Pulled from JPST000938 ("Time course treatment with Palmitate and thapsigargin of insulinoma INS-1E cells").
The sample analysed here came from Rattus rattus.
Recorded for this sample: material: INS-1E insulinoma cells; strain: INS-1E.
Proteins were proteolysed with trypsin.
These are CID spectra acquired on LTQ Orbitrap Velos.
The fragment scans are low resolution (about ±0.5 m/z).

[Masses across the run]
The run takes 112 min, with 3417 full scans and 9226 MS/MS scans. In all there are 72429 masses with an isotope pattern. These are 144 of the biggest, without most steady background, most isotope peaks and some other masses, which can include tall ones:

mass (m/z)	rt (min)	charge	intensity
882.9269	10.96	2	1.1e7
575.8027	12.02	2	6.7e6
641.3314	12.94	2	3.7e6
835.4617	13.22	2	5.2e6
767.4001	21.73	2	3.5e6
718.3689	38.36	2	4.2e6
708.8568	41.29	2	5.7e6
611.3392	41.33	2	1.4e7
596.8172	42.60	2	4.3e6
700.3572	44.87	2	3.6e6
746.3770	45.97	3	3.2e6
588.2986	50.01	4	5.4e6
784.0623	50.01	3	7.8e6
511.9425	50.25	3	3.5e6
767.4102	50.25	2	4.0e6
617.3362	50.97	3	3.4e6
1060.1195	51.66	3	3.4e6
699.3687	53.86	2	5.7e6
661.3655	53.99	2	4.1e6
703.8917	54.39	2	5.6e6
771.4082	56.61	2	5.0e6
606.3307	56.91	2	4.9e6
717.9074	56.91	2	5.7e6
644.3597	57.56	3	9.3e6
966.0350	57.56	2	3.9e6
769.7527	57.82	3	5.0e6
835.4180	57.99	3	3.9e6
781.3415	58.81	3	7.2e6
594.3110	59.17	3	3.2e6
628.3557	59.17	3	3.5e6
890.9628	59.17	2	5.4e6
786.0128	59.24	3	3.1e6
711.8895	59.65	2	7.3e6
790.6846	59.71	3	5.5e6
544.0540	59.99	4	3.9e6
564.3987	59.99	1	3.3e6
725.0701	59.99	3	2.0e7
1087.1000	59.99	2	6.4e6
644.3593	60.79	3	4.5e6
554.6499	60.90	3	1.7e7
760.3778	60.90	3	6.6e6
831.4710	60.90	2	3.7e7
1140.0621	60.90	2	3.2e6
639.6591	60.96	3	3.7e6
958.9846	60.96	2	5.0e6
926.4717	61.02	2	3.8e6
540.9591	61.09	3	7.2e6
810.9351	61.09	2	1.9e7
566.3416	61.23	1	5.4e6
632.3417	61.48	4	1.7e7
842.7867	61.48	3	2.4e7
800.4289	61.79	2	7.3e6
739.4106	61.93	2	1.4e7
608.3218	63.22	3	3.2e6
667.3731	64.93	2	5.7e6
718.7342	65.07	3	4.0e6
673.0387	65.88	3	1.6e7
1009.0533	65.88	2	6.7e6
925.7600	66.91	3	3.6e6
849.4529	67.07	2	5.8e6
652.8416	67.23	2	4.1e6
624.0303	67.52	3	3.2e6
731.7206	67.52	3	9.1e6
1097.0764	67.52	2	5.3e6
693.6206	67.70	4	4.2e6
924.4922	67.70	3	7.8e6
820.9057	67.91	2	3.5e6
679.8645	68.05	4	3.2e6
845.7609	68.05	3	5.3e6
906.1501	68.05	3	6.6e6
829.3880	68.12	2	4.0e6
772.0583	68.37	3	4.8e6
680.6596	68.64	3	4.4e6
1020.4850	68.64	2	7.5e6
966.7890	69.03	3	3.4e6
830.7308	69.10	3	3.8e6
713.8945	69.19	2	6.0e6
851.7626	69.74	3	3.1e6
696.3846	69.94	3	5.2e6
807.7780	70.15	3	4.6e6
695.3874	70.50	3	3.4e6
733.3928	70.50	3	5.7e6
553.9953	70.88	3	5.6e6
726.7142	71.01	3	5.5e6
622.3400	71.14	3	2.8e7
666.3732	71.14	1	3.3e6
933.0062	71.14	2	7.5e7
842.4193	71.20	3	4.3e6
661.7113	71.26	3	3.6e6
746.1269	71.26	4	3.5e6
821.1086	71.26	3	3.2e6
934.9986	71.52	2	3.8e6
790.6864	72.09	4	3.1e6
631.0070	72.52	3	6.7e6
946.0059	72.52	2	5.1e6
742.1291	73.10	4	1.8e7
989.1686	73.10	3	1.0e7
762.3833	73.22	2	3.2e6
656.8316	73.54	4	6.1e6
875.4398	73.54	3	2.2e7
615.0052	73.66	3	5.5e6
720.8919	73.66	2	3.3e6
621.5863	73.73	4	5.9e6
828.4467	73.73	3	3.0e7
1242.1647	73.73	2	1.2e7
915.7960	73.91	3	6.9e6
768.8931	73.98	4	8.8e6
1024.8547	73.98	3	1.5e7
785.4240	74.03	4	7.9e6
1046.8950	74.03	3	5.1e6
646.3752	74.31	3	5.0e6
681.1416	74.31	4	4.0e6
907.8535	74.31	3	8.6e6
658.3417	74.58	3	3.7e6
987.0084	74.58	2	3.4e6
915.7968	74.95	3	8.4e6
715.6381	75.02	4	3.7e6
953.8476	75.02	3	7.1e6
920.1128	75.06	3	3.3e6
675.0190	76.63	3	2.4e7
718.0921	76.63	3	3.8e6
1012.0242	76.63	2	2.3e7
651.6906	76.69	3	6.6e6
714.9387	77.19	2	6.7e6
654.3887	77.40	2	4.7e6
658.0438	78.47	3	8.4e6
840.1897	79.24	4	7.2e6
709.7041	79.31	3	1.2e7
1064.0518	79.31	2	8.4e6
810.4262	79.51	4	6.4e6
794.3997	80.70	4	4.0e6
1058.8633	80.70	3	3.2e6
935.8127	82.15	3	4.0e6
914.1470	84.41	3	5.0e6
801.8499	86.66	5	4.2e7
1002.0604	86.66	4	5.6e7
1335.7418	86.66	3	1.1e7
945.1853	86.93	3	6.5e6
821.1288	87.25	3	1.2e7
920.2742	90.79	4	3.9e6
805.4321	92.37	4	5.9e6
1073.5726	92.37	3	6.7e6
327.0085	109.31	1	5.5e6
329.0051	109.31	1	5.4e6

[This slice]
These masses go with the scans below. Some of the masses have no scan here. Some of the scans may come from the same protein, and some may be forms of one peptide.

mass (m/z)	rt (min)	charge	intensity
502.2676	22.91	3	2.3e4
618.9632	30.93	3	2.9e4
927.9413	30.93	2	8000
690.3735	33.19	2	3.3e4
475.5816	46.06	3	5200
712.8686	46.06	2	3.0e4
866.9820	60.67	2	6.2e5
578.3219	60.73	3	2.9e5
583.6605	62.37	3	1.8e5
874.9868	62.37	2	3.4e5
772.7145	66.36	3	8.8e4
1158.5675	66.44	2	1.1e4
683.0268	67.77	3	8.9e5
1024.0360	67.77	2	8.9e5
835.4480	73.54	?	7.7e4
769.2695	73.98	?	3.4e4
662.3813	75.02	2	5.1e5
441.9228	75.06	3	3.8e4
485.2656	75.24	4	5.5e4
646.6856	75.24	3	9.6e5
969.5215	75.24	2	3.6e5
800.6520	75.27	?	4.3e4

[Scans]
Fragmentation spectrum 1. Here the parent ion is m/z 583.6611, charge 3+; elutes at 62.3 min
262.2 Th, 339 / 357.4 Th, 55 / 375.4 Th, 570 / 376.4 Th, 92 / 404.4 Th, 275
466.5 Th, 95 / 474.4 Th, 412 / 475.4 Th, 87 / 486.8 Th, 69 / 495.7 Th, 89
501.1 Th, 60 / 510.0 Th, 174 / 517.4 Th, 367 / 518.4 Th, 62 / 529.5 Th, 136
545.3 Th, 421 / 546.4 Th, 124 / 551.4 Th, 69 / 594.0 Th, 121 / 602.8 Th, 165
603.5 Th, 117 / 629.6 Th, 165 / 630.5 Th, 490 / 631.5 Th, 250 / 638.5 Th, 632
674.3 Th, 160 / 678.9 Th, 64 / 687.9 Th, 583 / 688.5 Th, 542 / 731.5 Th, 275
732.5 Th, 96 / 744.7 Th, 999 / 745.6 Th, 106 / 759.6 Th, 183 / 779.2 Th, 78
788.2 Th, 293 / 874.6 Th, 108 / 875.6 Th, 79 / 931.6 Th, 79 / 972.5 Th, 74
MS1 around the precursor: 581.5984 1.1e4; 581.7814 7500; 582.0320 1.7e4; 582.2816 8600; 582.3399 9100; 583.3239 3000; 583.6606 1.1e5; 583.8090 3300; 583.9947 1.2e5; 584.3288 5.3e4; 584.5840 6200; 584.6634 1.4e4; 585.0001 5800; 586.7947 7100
Possible sequences:
1. (itraq8)-VLIEDGSGEAVLSR (prob. 99%)
Protein: Complement C3 (C3, P01026, Rattus norvegicus)
Labelled peaks:
* 262.2 = y2
* 375.4 = y3
* 404.4 = b1
* 466.5 = b6^2
* 474.4 = y4
* 475.4 = y4 iso1
* 486.8 = y10-18^2
* 495.7 = y10^2
* 510.0 = b7^2
* 517.4 = b2
* 518.4 = b2 iso1
* 529.5 = b8-18^2
* 545.3 = y5
* 546.4 = y5 iso1
* 551.4 = y11-18^2
* 594.0 = b9-18^2
* 602.8 = b9^2
* 629.6 = b10-18^2
* 630.5 = b3
* 631.5 = b3 iso1
* 638.5 = b10^2
* 674.3 = y6
* 678.9 = b11-18^2
* 687.9 = b11^2
* 731.5 = y7
* 732.5 = y7 iso1
* 744.7 = b12^2
* 759.6 = b4
* 779.2 = b13-18^2
* 788.2 = b13^2
* 874.6 = b5
* 931.6 = b6
* 972.5 = y10-18

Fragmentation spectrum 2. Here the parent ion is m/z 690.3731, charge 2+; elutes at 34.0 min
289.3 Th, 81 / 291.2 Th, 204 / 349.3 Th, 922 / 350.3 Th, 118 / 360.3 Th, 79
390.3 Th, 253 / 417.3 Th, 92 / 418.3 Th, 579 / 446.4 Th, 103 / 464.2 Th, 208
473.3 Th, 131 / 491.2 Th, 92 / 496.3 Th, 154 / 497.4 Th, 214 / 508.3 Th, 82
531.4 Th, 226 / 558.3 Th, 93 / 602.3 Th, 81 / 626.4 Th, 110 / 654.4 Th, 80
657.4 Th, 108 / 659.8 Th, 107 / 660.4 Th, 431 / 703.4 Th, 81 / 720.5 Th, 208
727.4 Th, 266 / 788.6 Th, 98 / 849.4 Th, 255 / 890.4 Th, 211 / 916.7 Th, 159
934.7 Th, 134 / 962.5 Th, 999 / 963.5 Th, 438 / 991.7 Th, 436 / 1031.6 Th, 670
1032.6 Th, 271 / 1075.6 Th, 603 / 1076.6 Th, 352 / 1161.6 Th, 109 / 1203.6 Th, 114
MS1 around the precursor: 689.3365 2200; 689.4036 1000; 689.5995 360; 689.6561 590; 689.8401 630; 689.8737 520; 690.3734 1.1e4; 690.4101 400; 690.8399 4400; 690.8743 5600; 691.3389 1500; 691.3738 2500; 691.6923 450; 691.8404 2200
Possible sequences: unknown

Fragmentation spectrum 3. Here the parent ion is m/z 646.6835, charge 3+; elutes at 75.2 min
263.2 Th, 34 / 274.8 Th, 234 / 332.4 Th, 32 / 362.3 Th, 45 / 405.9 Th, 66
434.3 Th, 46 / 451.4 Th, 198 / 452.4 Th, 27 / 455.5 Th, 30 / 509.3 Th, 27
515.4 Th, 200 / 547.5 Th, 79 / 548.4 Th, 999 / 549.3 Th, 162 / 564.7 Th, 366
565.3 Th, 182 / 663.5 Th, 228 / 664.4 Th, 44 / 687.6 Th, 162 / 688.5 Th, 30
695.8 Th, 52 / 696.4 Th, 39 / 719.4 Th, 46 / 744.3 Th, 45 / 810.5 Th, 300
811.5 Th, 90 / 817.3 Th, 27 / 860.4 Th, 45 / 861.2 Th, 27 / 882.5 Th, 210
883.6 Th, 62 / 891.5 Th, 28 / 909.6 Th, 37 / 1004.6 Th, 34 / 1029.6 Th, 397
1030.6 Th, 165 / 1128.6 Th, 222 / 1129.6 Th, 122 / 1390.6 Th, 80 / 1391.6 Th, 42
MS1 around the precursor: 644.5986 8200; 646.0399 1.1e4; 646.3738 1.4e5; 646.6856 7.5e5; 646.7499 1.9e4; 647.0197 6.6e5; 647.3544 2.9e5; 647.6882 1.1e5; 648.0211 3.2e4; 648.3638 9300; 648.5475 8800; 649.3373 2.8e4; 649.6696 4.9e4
Possible sequences:
1. (itraq8)-ELGDYFVFDPK(itraq8) (prob. 99%)
Protein: Protein diaphanous homolog 1 (Diaph1, F1M775, Rattus norvegicus)
Labelled peaks:
* 274.8 = y2^2
* 332.4 = y3^2
* 405.9 = y4^2
* 434.3 = b1
* 451.4 = y1
* 452.4 = y1 iso1
* 455.5 = y5^2
* 515.4 = b6^2
* 547.5 = b2
* 548.4 = y2
* 549.3 = y2 iso1
* 564.7 = b7^2
* 663.5 = y3
* 664.4 = y3 iso1
* 687.6 = y9-18^2 or b9-17^2
* 719.4 = b4
* 810.5 = y4
* 811.5 = y4 iso1
* 882.5 = b5
* 883.6 = b5 iso1
* 909.6 = y5
* 1029.6 = b6
* 1030.6 = b6 iso1
* 1128.6 = b7
* 1129.6 = b7 iso1
* 1390.6 = b9

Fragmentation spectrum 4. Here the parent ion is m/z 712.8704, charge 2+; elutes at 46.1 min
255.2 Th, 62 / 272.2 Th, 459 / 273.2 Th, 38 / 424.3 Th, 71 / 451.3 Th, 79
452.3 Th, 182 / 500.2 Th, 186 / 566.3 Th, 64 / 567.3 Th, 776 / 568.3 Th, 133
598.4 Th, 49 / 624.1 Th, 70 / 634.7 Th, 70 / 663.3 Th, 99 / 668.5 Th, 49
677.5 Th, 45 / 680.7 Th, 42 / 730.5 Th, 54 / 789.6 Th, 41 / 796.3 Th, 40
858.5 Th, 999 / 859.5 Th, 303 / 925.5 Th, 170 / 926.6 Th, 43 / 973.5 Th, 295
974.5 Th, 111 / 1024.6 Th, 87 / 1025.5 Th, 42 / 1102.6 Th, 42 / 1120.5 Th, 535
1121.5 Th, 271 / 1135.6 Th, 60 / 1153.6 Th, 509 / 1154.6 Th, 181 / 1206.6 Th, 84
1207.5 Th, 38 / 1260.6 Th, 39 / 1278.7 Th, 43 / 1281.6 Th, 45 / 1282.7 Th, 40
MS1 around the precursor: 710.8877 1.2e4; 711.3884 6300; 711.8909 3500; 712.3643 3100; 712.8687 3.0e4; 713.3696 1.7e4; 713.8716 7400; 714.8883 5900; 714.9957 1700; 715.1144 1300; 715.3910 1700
Possible sequences:
1. (itraq8)-FDGATEVEPR (prob. 99%)
Protein: Protein Wnt-4 (Wnt4, Q9QXQ5, Rattus norvegicus)
Labelled peaks:
* 255.2 = y2-17
* 272.2 = y2
* 424.3 = a1
* 452.3 = b1
* 500.2 = y4
* 567.3 = b2
* 568.3 = b2 iso1
* 677.5 = b4-18
* 730.5 = y6
* 796.3 = b5
* 858.5 = y8
* 859.5 = y8 iso1
* 925.5 = b6
* 926.6 = b6 iso1
* 973.5 = y9
* 974.5 = y9 iso1
* 1024.6 = b7
* 1025.5 = b7 iso1
* 1135.6 = b8-18
* 1153.6 = b8
* 1154.6 = b8 iso1

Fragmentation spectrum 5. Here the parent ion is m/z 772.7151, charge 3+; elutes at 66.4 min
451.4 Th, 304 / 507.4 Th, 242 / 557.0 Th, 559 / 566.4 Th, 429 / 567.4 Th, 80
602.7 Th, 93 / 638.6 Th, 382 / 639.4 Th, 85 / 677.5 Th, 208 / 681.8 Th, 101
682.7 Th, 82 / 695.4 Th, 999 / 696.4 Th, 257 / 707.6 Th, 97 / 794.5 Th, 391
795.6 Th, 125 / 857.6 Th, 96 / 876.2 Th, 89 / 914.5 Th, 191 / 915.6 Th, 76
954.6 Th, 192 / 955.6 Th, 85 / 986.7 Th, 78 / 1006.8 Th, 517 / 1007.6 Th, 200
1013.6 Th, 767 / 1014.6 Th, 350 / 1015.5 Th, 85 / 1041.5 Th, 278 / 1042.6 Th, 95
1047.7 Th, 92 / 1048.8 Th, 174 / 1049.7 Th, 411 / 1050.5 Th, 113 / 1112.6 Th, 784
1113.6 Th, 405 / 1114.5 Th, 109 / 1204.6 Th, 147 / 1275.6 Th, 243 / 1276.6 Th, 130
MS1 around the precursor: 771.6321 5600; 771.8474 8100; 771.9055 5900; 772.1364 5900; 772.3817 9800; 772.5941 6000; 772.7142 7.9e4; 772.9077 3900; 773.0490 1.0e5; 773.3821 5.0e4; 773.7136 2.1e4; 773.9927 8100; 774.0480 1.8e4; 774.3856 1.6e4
Possible sequences:
1. (itraq8)-EM(ox)EFGVVYSC(cam)VEDK(itraq8) (prob. 99%)
Protein: Inositol monophosphatase 1 (Impa1, P97697, Rattus norvegicus)
Labelled peaks:
* 451.4 = y1
* 507.4 = b6^2
* 557.0 = b7^2
* 566.4 = y2
* 567.4 = y2 iso1
* 602.7 = y7^2
* 638.6 = b8^2
* 677.5 = y3-18
* 681.8 = b9^2
* 695.4 = y3
* 696.4 = y3 iso1
* 794.5 = y4
* 795.6 = y4 iso1
* 857.6 = b4
* 876.2 = b12^2
* 914.5 = b5
* 915.6 = b5 iso1
* 954.6 = y5
* 955.6 = y5 iso1
* 1013.6 = b6
* 1014.6 = b6 iso1
* 1041.5 = y6
* 1042.6 = y6 iso1
* 1112.6 = b7
* 1113.6 = b7 iso1
* 1204.6 = y7
* 1275.6 = b8
* 1276.6 = b8 iso1

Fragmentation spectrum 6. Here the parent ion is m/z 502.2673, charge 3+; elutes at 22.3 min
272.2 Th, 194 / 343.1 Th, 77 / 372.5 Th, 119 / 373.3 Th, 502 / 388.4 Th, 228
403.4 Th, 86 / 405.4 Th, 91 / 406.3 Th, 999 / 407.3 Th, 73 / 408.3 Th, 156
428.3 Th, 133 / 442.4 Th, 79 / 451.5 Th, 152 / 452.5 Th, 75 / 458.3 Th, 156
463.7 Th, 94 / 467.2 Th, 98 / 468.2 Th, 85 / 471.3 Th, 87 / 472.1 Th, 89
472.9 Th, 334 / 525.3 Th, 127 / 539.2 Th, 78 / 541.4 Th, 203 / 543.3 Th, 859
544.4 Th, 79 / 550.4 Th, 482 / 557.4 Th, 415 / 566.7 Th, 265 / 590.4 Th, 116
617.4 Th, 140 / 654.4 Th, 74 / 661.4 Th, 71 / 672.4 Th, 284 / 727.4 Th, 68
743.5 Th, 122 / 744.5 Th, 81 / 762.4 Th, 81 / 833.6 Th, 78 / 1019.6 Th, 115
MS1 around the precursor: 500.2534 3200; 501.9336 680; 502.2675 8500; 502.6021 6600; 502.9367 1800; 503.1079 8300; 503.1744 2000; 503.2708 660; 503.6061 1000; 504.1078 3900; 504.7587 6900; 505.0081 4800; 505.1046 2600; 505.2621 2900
Possible sequences:
1. (itraq8)-VDALPEGTQDR (prob. 50%)
Protein: Sister chromatid cohesion protein DCC1 (Dscc1, A0ABK0LJZ0, Rattus norvegicus), if the peptide is right
Labelled peaks:
* 272.2 = y2-18
* 458.3 = y8^2
* 590.4 = b3

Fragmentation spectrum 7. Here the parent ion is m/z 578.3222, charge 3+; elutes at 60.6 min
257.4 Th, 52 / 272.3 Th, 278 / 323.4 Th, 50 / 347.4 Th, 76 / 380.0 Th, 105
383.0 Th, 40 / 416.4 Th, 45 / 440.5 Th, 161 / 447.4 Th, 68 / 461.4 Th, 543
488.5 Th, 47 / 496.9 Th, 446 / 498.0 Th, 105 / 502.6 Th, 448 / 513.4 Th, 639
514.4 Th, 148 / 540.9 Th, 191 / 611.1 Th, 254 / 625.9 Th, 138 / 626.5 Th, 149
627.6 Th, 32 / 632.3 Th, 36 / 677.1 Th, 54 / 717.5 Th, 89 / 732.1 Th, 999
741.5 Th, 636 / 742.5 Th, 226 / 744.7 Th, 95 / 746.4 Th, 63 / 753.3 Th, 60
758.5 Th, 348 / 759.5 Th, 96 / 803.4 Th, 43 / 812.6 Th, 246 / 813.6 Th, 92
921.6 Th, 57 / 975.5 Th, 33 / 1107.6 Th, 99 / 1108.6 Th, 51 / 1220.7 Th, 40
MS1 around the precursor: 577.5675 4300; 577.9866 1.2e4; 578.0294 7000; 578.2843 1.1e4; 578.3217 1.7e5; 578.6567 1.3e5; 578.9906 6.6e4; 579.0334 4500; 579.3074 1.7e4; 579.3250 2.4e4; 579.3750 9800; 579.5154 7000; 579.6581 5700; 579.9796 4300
Possible sequences:
1. (ac)-ADPK(itraq8)YADLPGIAR (prob. 99%)
Protein: Dynactin subunit 2 (Dctn2, Q6AYH5, Rattus norvegicus)
Labelled peaks:
* 257.4 = y5^2
* 380.0 = b4^2
* 416.4 = y4
* 461.4 = b5^2
* 496.9 = b6^2
* 502.6 = y11^3
* 513.4 = y5
* 514.4 = y5 iso1
* 540.9 = y12^3
* 611.1 = b8^2
* 626.5 = y6
* 627.6 = y6 iso1
* 741.5 = y7
* 742.5 = y7 iso1
* 744.7 = b11^2
* 753.3 = y11^2
* 758.5 = b4
* 759.5 = b4 iso1
* 812.6 = y8
* 813.6 = y8 iso1
* 921.6 = b5
* 1107.6 = b7
* 1108.6 = b7 iso1
* 1220.7 = b8

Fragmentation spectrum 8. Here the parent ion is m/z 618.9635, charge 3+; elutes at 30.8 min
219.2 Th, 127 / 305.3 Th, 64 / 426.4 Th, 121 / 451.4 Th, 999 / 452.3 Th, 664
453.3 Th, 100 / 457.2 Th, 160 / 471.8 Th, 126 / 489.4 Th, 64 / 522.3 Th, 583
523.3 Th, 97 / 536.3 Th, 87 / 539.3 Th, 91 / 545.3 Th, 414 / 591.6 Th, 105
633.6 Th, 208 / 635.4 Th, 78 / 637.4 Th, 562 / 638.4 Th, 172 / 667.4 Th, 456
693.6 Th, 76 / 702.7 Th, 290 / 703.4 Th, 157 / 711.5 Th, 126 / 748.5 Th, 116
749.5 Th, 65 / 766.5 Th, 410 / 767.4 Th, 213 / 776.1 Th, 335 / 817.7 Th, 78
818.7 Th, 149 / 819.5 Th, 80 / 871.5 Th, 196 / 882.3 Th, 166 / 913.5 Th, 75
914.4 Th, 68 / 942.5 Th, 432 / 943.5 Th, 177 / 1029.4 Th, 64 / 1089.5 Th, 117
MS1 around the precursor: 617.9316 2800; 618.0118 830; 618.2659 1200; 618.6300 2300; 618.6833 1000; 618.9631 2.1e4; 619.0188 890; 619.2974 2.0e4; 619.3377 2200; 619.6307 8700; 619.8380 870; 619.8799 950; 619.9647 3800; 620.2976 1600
Possible sequences:
1. (itraq8)-FSGDC(cam)AM(ox)EDAK(itraq8) (prob. 99%)
Protein: Dipeptidyl peptidase 3 (Dpp3, O55096, Rattus norvegicus)
Labelled peaks:
* 451.4 = y1
* 457.2 = y5^2
* 471.8 = b6^2
* 522.3 = y2
* 523.3 = y2 iso1
* 536.3 = b7-18^2
* 539.3 = b2
* 545.3 = b7^2
* 637.4 = y3
* 638.4 = y3 iso1
* 667.4 = b9^2
* 702.7 = b10^2 or y10^2
* 711.5 = b4
* 748.5 = y4-18
* 766.5 = y4
* 767.4 = y4 iso1
* 871.5 = b5
* 913.5 = y5
* 942.5 = b6
* 943.5 = b6 iso1
* 1089.5 = b7

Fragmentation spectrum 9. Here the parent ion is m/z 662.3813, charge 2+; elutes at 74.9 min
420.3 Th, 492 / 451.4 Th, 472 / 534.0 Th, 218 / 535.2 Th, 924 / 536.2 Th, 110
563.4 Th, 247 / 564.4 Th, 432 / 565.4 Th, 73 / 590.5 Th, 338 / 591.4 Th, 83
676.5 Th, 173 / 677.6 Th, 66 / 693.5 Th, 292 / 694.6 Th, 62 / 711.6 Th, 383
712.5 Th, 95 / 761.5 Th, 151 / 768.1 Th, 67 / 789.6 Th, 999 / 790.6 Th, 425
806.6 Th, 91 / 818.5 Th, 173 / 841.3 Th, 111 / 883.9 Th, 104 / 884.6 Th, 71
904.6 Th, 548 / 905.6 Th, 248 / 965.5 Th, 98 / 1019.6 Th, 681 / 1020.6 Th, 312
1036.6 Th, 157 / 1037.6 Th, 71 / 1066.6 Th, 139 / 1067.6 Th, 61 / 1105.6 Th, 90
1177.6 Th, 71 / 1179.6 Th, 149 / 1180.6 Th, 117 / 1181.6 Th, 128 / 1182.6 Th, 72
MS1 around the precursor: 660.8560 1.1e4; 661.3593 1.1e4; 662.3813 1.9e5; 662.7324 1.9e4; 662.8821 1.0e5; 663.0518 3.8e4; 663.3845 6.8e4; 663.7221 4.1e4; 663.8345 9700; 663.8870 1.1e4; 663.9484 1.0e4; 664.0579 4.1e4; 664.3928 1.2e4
Possible sequences:
1. (itraq8)-DDLLGFALR (prob. 99%)
Protein: Phosphoserine aminotransferase (Psat1, A0A0G2KAC0, Rattus norvegicus)
Labelled peaks:
* 420.3 = b1
* 535.2 = b2
* 536.2 = b2 iso1
* 563.4 = y5
* 676.5 = y6
* 677.6 = y6 iso1
* 761.5 = b4
* 789.6 = y7
* 790.6 = y7 iso1
* 818.5 = b5
* 904.6 = y8
* 905.6 = y8 iso1
* 965.5 = b6
* 1036.6 = b7
* 1037.6 = b7 iso1

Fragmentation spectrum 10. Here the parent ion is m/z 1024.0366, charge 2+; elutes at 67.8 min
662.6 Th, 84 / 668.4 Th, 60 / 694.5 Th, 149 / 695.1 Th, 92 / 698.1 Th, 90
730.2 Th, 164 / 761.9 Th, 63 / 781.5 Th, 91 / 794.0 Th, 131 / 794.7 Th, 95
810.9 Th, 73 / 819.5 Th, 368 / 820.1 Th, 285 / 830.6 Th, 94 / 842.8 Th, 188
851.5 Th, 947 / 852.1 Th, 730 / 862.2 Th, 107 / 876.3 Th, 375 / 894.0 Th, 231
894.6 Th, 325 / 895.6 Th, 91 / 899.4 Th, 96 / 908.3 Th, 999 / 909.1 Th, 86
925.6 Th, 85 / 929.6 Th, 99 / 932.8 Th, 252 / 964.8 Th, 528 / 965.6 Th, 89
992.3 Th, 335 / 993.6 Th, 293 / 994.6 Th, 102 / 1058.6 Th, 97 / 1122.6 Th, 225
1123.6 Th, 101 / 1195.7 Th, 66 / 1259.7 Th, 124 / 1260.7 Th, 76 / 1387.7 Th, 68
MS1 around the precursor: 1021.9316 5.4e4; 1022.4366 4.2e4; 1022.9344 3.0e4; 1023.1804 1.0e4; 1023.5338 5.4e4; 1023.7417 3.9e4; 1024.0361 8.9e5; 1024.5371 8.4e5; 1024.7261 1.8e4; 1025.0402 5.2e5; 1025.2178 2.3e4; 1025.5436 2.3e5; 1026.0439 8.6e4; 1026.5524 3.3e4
Possible sequences:
1. (itraq8)-SM(ox)ELLVEHQAQDILT (prob. 99%)
Protein: 26S proteasome non-ATPase regulatory subunit 13 (Psmd13, B0BN93, Rattus norvegicus)
Labelled peaks:
* 668.4 = b3
* 694.5 = b9^2
* 781.5 = b4
* 794.0 = b11^2
* 851.5 = b12^2
* 894.6 = b5
* 895.6 = b5 iso1
* 908.3 = b13^2
* 925.6 = y8
* 964.8 = b14^2
* 1122.6 = b7
* 1123.6 = b7 iso1
* 1259.7 = b8
* 1260.7 = b8 iso1
* 1387.7 = b9

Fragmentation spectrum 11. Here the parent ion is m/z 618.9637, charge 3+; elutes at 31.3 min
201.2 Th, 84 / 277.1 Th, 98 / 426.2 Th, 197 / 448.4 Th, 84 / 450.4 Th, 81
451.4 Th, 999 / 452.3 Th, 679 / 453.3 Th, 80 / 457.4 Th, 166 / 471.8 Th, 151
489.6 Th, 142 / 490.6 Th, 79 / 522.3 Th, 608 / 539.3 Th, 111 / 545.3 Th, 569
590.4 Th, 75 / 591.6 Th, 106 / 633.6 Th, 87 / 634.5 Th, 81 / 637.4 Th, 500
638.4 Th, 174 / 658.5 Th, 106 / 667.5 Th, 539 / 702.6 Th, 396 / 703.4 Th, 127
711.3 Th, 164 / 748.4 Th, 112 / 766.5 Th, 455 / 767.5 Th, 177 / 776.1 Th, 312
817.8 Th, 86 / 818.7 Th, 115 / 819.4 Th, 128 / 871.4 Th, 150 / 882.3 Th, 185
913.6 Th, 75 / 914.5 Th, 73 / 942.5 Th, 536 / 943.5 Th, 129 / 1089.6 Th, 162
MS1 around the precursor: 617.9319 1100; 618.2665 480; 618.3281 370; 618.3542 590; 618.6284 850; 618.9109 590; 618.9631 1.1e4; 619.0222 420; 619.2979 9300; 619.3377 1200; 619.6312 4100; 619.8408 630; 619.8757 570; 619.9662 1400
The same precursor as scan 8 and at about the same time. Shared peaks include that scan's b7^2, b9^2, y1, y2, y3, y4, y5 and y5^2.
Possible sequences:
1. (itraq8)-FSGDC(cam)AM(ox)EDAK(itraq8) (prob. 99%)
Protein: Dipeptidyl peptidase 3 (Dpp3, O55096, Rattus norvegicus)
Labelled peaks:
* 448.4 = y5-18^2
* 451.4 = y1
* 457.4 = y5^2
* 471.8 = b6^2
* 522.3 = y2
* 539.3 = b2
* 545.3 = b7^2
* 637.4 = y3
* 638.4 = y3 iso1
* 667.5 = b9^2
* 702.6 = y10^2 or b10^2
* 711.3 = b4
* 748.4 = y4-18
* 766.5 = y4
* 767.5 = y4 iso1
* 871.4 = b5
* 913.6 = y5
* 942.5 = b6
* 943.5 = b6 iso1
* 1089.6 = b7

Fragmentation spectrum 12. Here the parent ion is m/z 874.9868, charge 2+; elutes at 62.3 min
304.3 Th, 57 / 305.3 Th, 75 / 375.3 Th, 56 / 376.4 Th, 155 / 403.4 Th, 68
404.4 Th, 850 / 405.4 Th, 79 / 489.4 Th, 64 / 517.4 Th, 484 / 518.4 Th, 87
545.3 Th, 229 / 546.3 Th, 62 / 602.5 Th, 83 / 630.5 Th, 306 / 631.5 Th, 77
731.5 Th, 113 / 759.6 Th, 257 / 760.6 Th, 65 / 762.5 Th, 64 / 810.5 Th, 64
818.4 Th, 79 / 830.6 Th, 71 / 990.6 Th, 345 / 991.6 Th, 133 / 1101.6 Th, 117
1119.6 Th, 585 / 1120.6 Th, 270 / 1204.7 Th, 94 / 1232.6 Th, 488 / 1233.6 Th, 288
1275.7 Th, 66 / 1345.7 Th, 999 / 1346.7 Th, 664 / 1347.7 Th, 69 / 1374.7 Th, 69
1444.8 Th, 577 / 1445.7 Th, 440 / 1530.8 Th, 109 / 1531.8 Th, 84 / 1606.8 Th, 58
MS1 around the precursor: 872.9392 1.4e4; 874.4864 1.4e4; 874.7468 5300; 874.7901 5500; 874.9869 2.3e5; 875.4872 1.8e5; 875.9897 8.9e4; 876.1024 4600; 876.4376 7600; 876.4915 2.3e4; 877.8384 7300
The same neutral mass as scan 1, at another charge and at about the same time. Shared peaks include scan 1's b1, b2, b3, b4, y3 and y5.
Possible sequences:
1. (itraq8)-VLIEDGSGEAVLSR (prob. 99%)
Protein: Complement C3 (C3, P01026, Rattus norvegicus)
Labelled peaks:
* 375.3 = y3
* 376.4 = a1
* 404.4 = b1
* 405.4 = b1 iso1
* 489.4 = a2
* 517.4 = b2
* 518.4 = b2 iso1
* 545.3 = y5
* 546.3 = y5 iso1
* 602.5 = a3
* 630.5 = b3
* 631.5 = b3 iso1
* 731.5 = y7 or a4
* 759.6 = b4
* 760.6 = b4 iso1
* 818.4 = y8
* 990.6 = y10
* 991.6 = y10 iso1
* 1101.6 = y11-18
* 1119.6 = y11
* 1120.6 = y11 iso1
* 1204.7 = b9
* 1232.6 = y12
* 1233.6 = y12 iso1
* 1275.7 = b10
* 1345.7 = y13
* 1346.7 = y13 iso1
* 1374.7 = b11

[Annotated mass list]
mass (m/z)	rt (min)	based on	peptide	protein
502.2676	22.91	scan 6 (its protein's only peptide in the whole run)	(itraq8)-VDALPEGTQDR (only a guess)	Dscc1, if the peptide is right (rests on one peptide)
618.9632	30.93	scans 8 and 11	(itraq8)-FSGDC(cam)AM(ox)EDAK(itraq8)	Dpp3
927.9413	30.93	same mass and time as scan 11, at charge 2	(itraq8)-FSGDC(cam)AM(ox)EDAK(itraq8)	Dpp3
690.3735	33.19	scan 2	not assigned	-
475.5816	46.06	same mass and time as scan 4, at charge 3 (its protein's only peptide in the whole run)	(itraq8)-FDGATEVEPR	Wnt4 (rests on one peptide)
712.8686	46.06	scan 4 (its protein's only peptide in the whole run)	(itraq8)-FDGATEVEPR	Wnt4 (rests on one peptide)
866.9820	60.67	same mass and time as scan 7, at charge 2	(ac)-ADPK(itraq8)YADLPGIAR	Dctn2
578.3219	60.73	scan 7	(ac)-ADPK(itraq8)YADLPGIAR	Dctn2
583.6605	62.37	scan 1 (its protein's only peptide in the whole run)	(itraq8)-VLIEDGSGEAVLSR	C3 (rests on one peptide)
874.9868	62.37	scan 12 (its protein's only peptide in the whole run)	(itraq8)-VLIEDGSGEAVLSR	C3 (rests on one peptide)
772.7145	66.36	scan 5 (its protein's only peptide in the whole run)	(itraq8)-EM(ox)EFGVVYSC(cam)VEDK(itraq8)	Impa1 (rests on one peptide)
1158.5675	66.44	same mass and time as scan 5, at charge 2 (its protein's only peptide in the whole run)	(itraq8)-EM(ox)EFGVVYSC(cam)VEDK(itraq8)	Impa1 (rests on one peptide)
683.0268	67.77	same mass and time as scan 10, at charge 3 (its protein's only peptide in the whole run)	(itraq8)-SM(ox)ELLVEHQAQDILT	Psmd13 (rests on one peptide)
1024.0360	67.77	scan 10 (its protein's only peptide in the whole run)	(itraq8)-SM(ox)ELLVEHQAQDILT	Psmd13 (rests on one peptide)
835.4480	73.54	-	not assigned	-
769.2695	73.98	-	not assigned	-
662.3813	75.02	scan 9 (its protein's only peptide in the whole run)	(itraq8)-DDLLGFALR	Psat1 (rests on one peptide)
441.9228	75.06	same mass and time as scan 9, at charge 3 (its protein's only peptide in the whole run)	(itraq8)-DDLLGFALR	Psat1 (rests on one peptide)
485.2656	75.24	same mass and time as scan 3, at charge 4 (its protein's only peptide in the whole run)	(itraq8)-ELGDYFVFDPK(itraq8)	Diaph1 (rests on one peptide)
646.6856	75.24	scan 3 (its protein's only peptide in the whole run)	(itraq8)-ELGDYFVFDPK(itraq8)	Diaph1 (rests on one peptide)
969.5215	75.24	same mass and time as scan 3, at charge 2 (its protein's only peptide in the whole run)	(itraq8)-ELGDYFVFDPK(itraq8)	Diaph1 (rests on one peptide)
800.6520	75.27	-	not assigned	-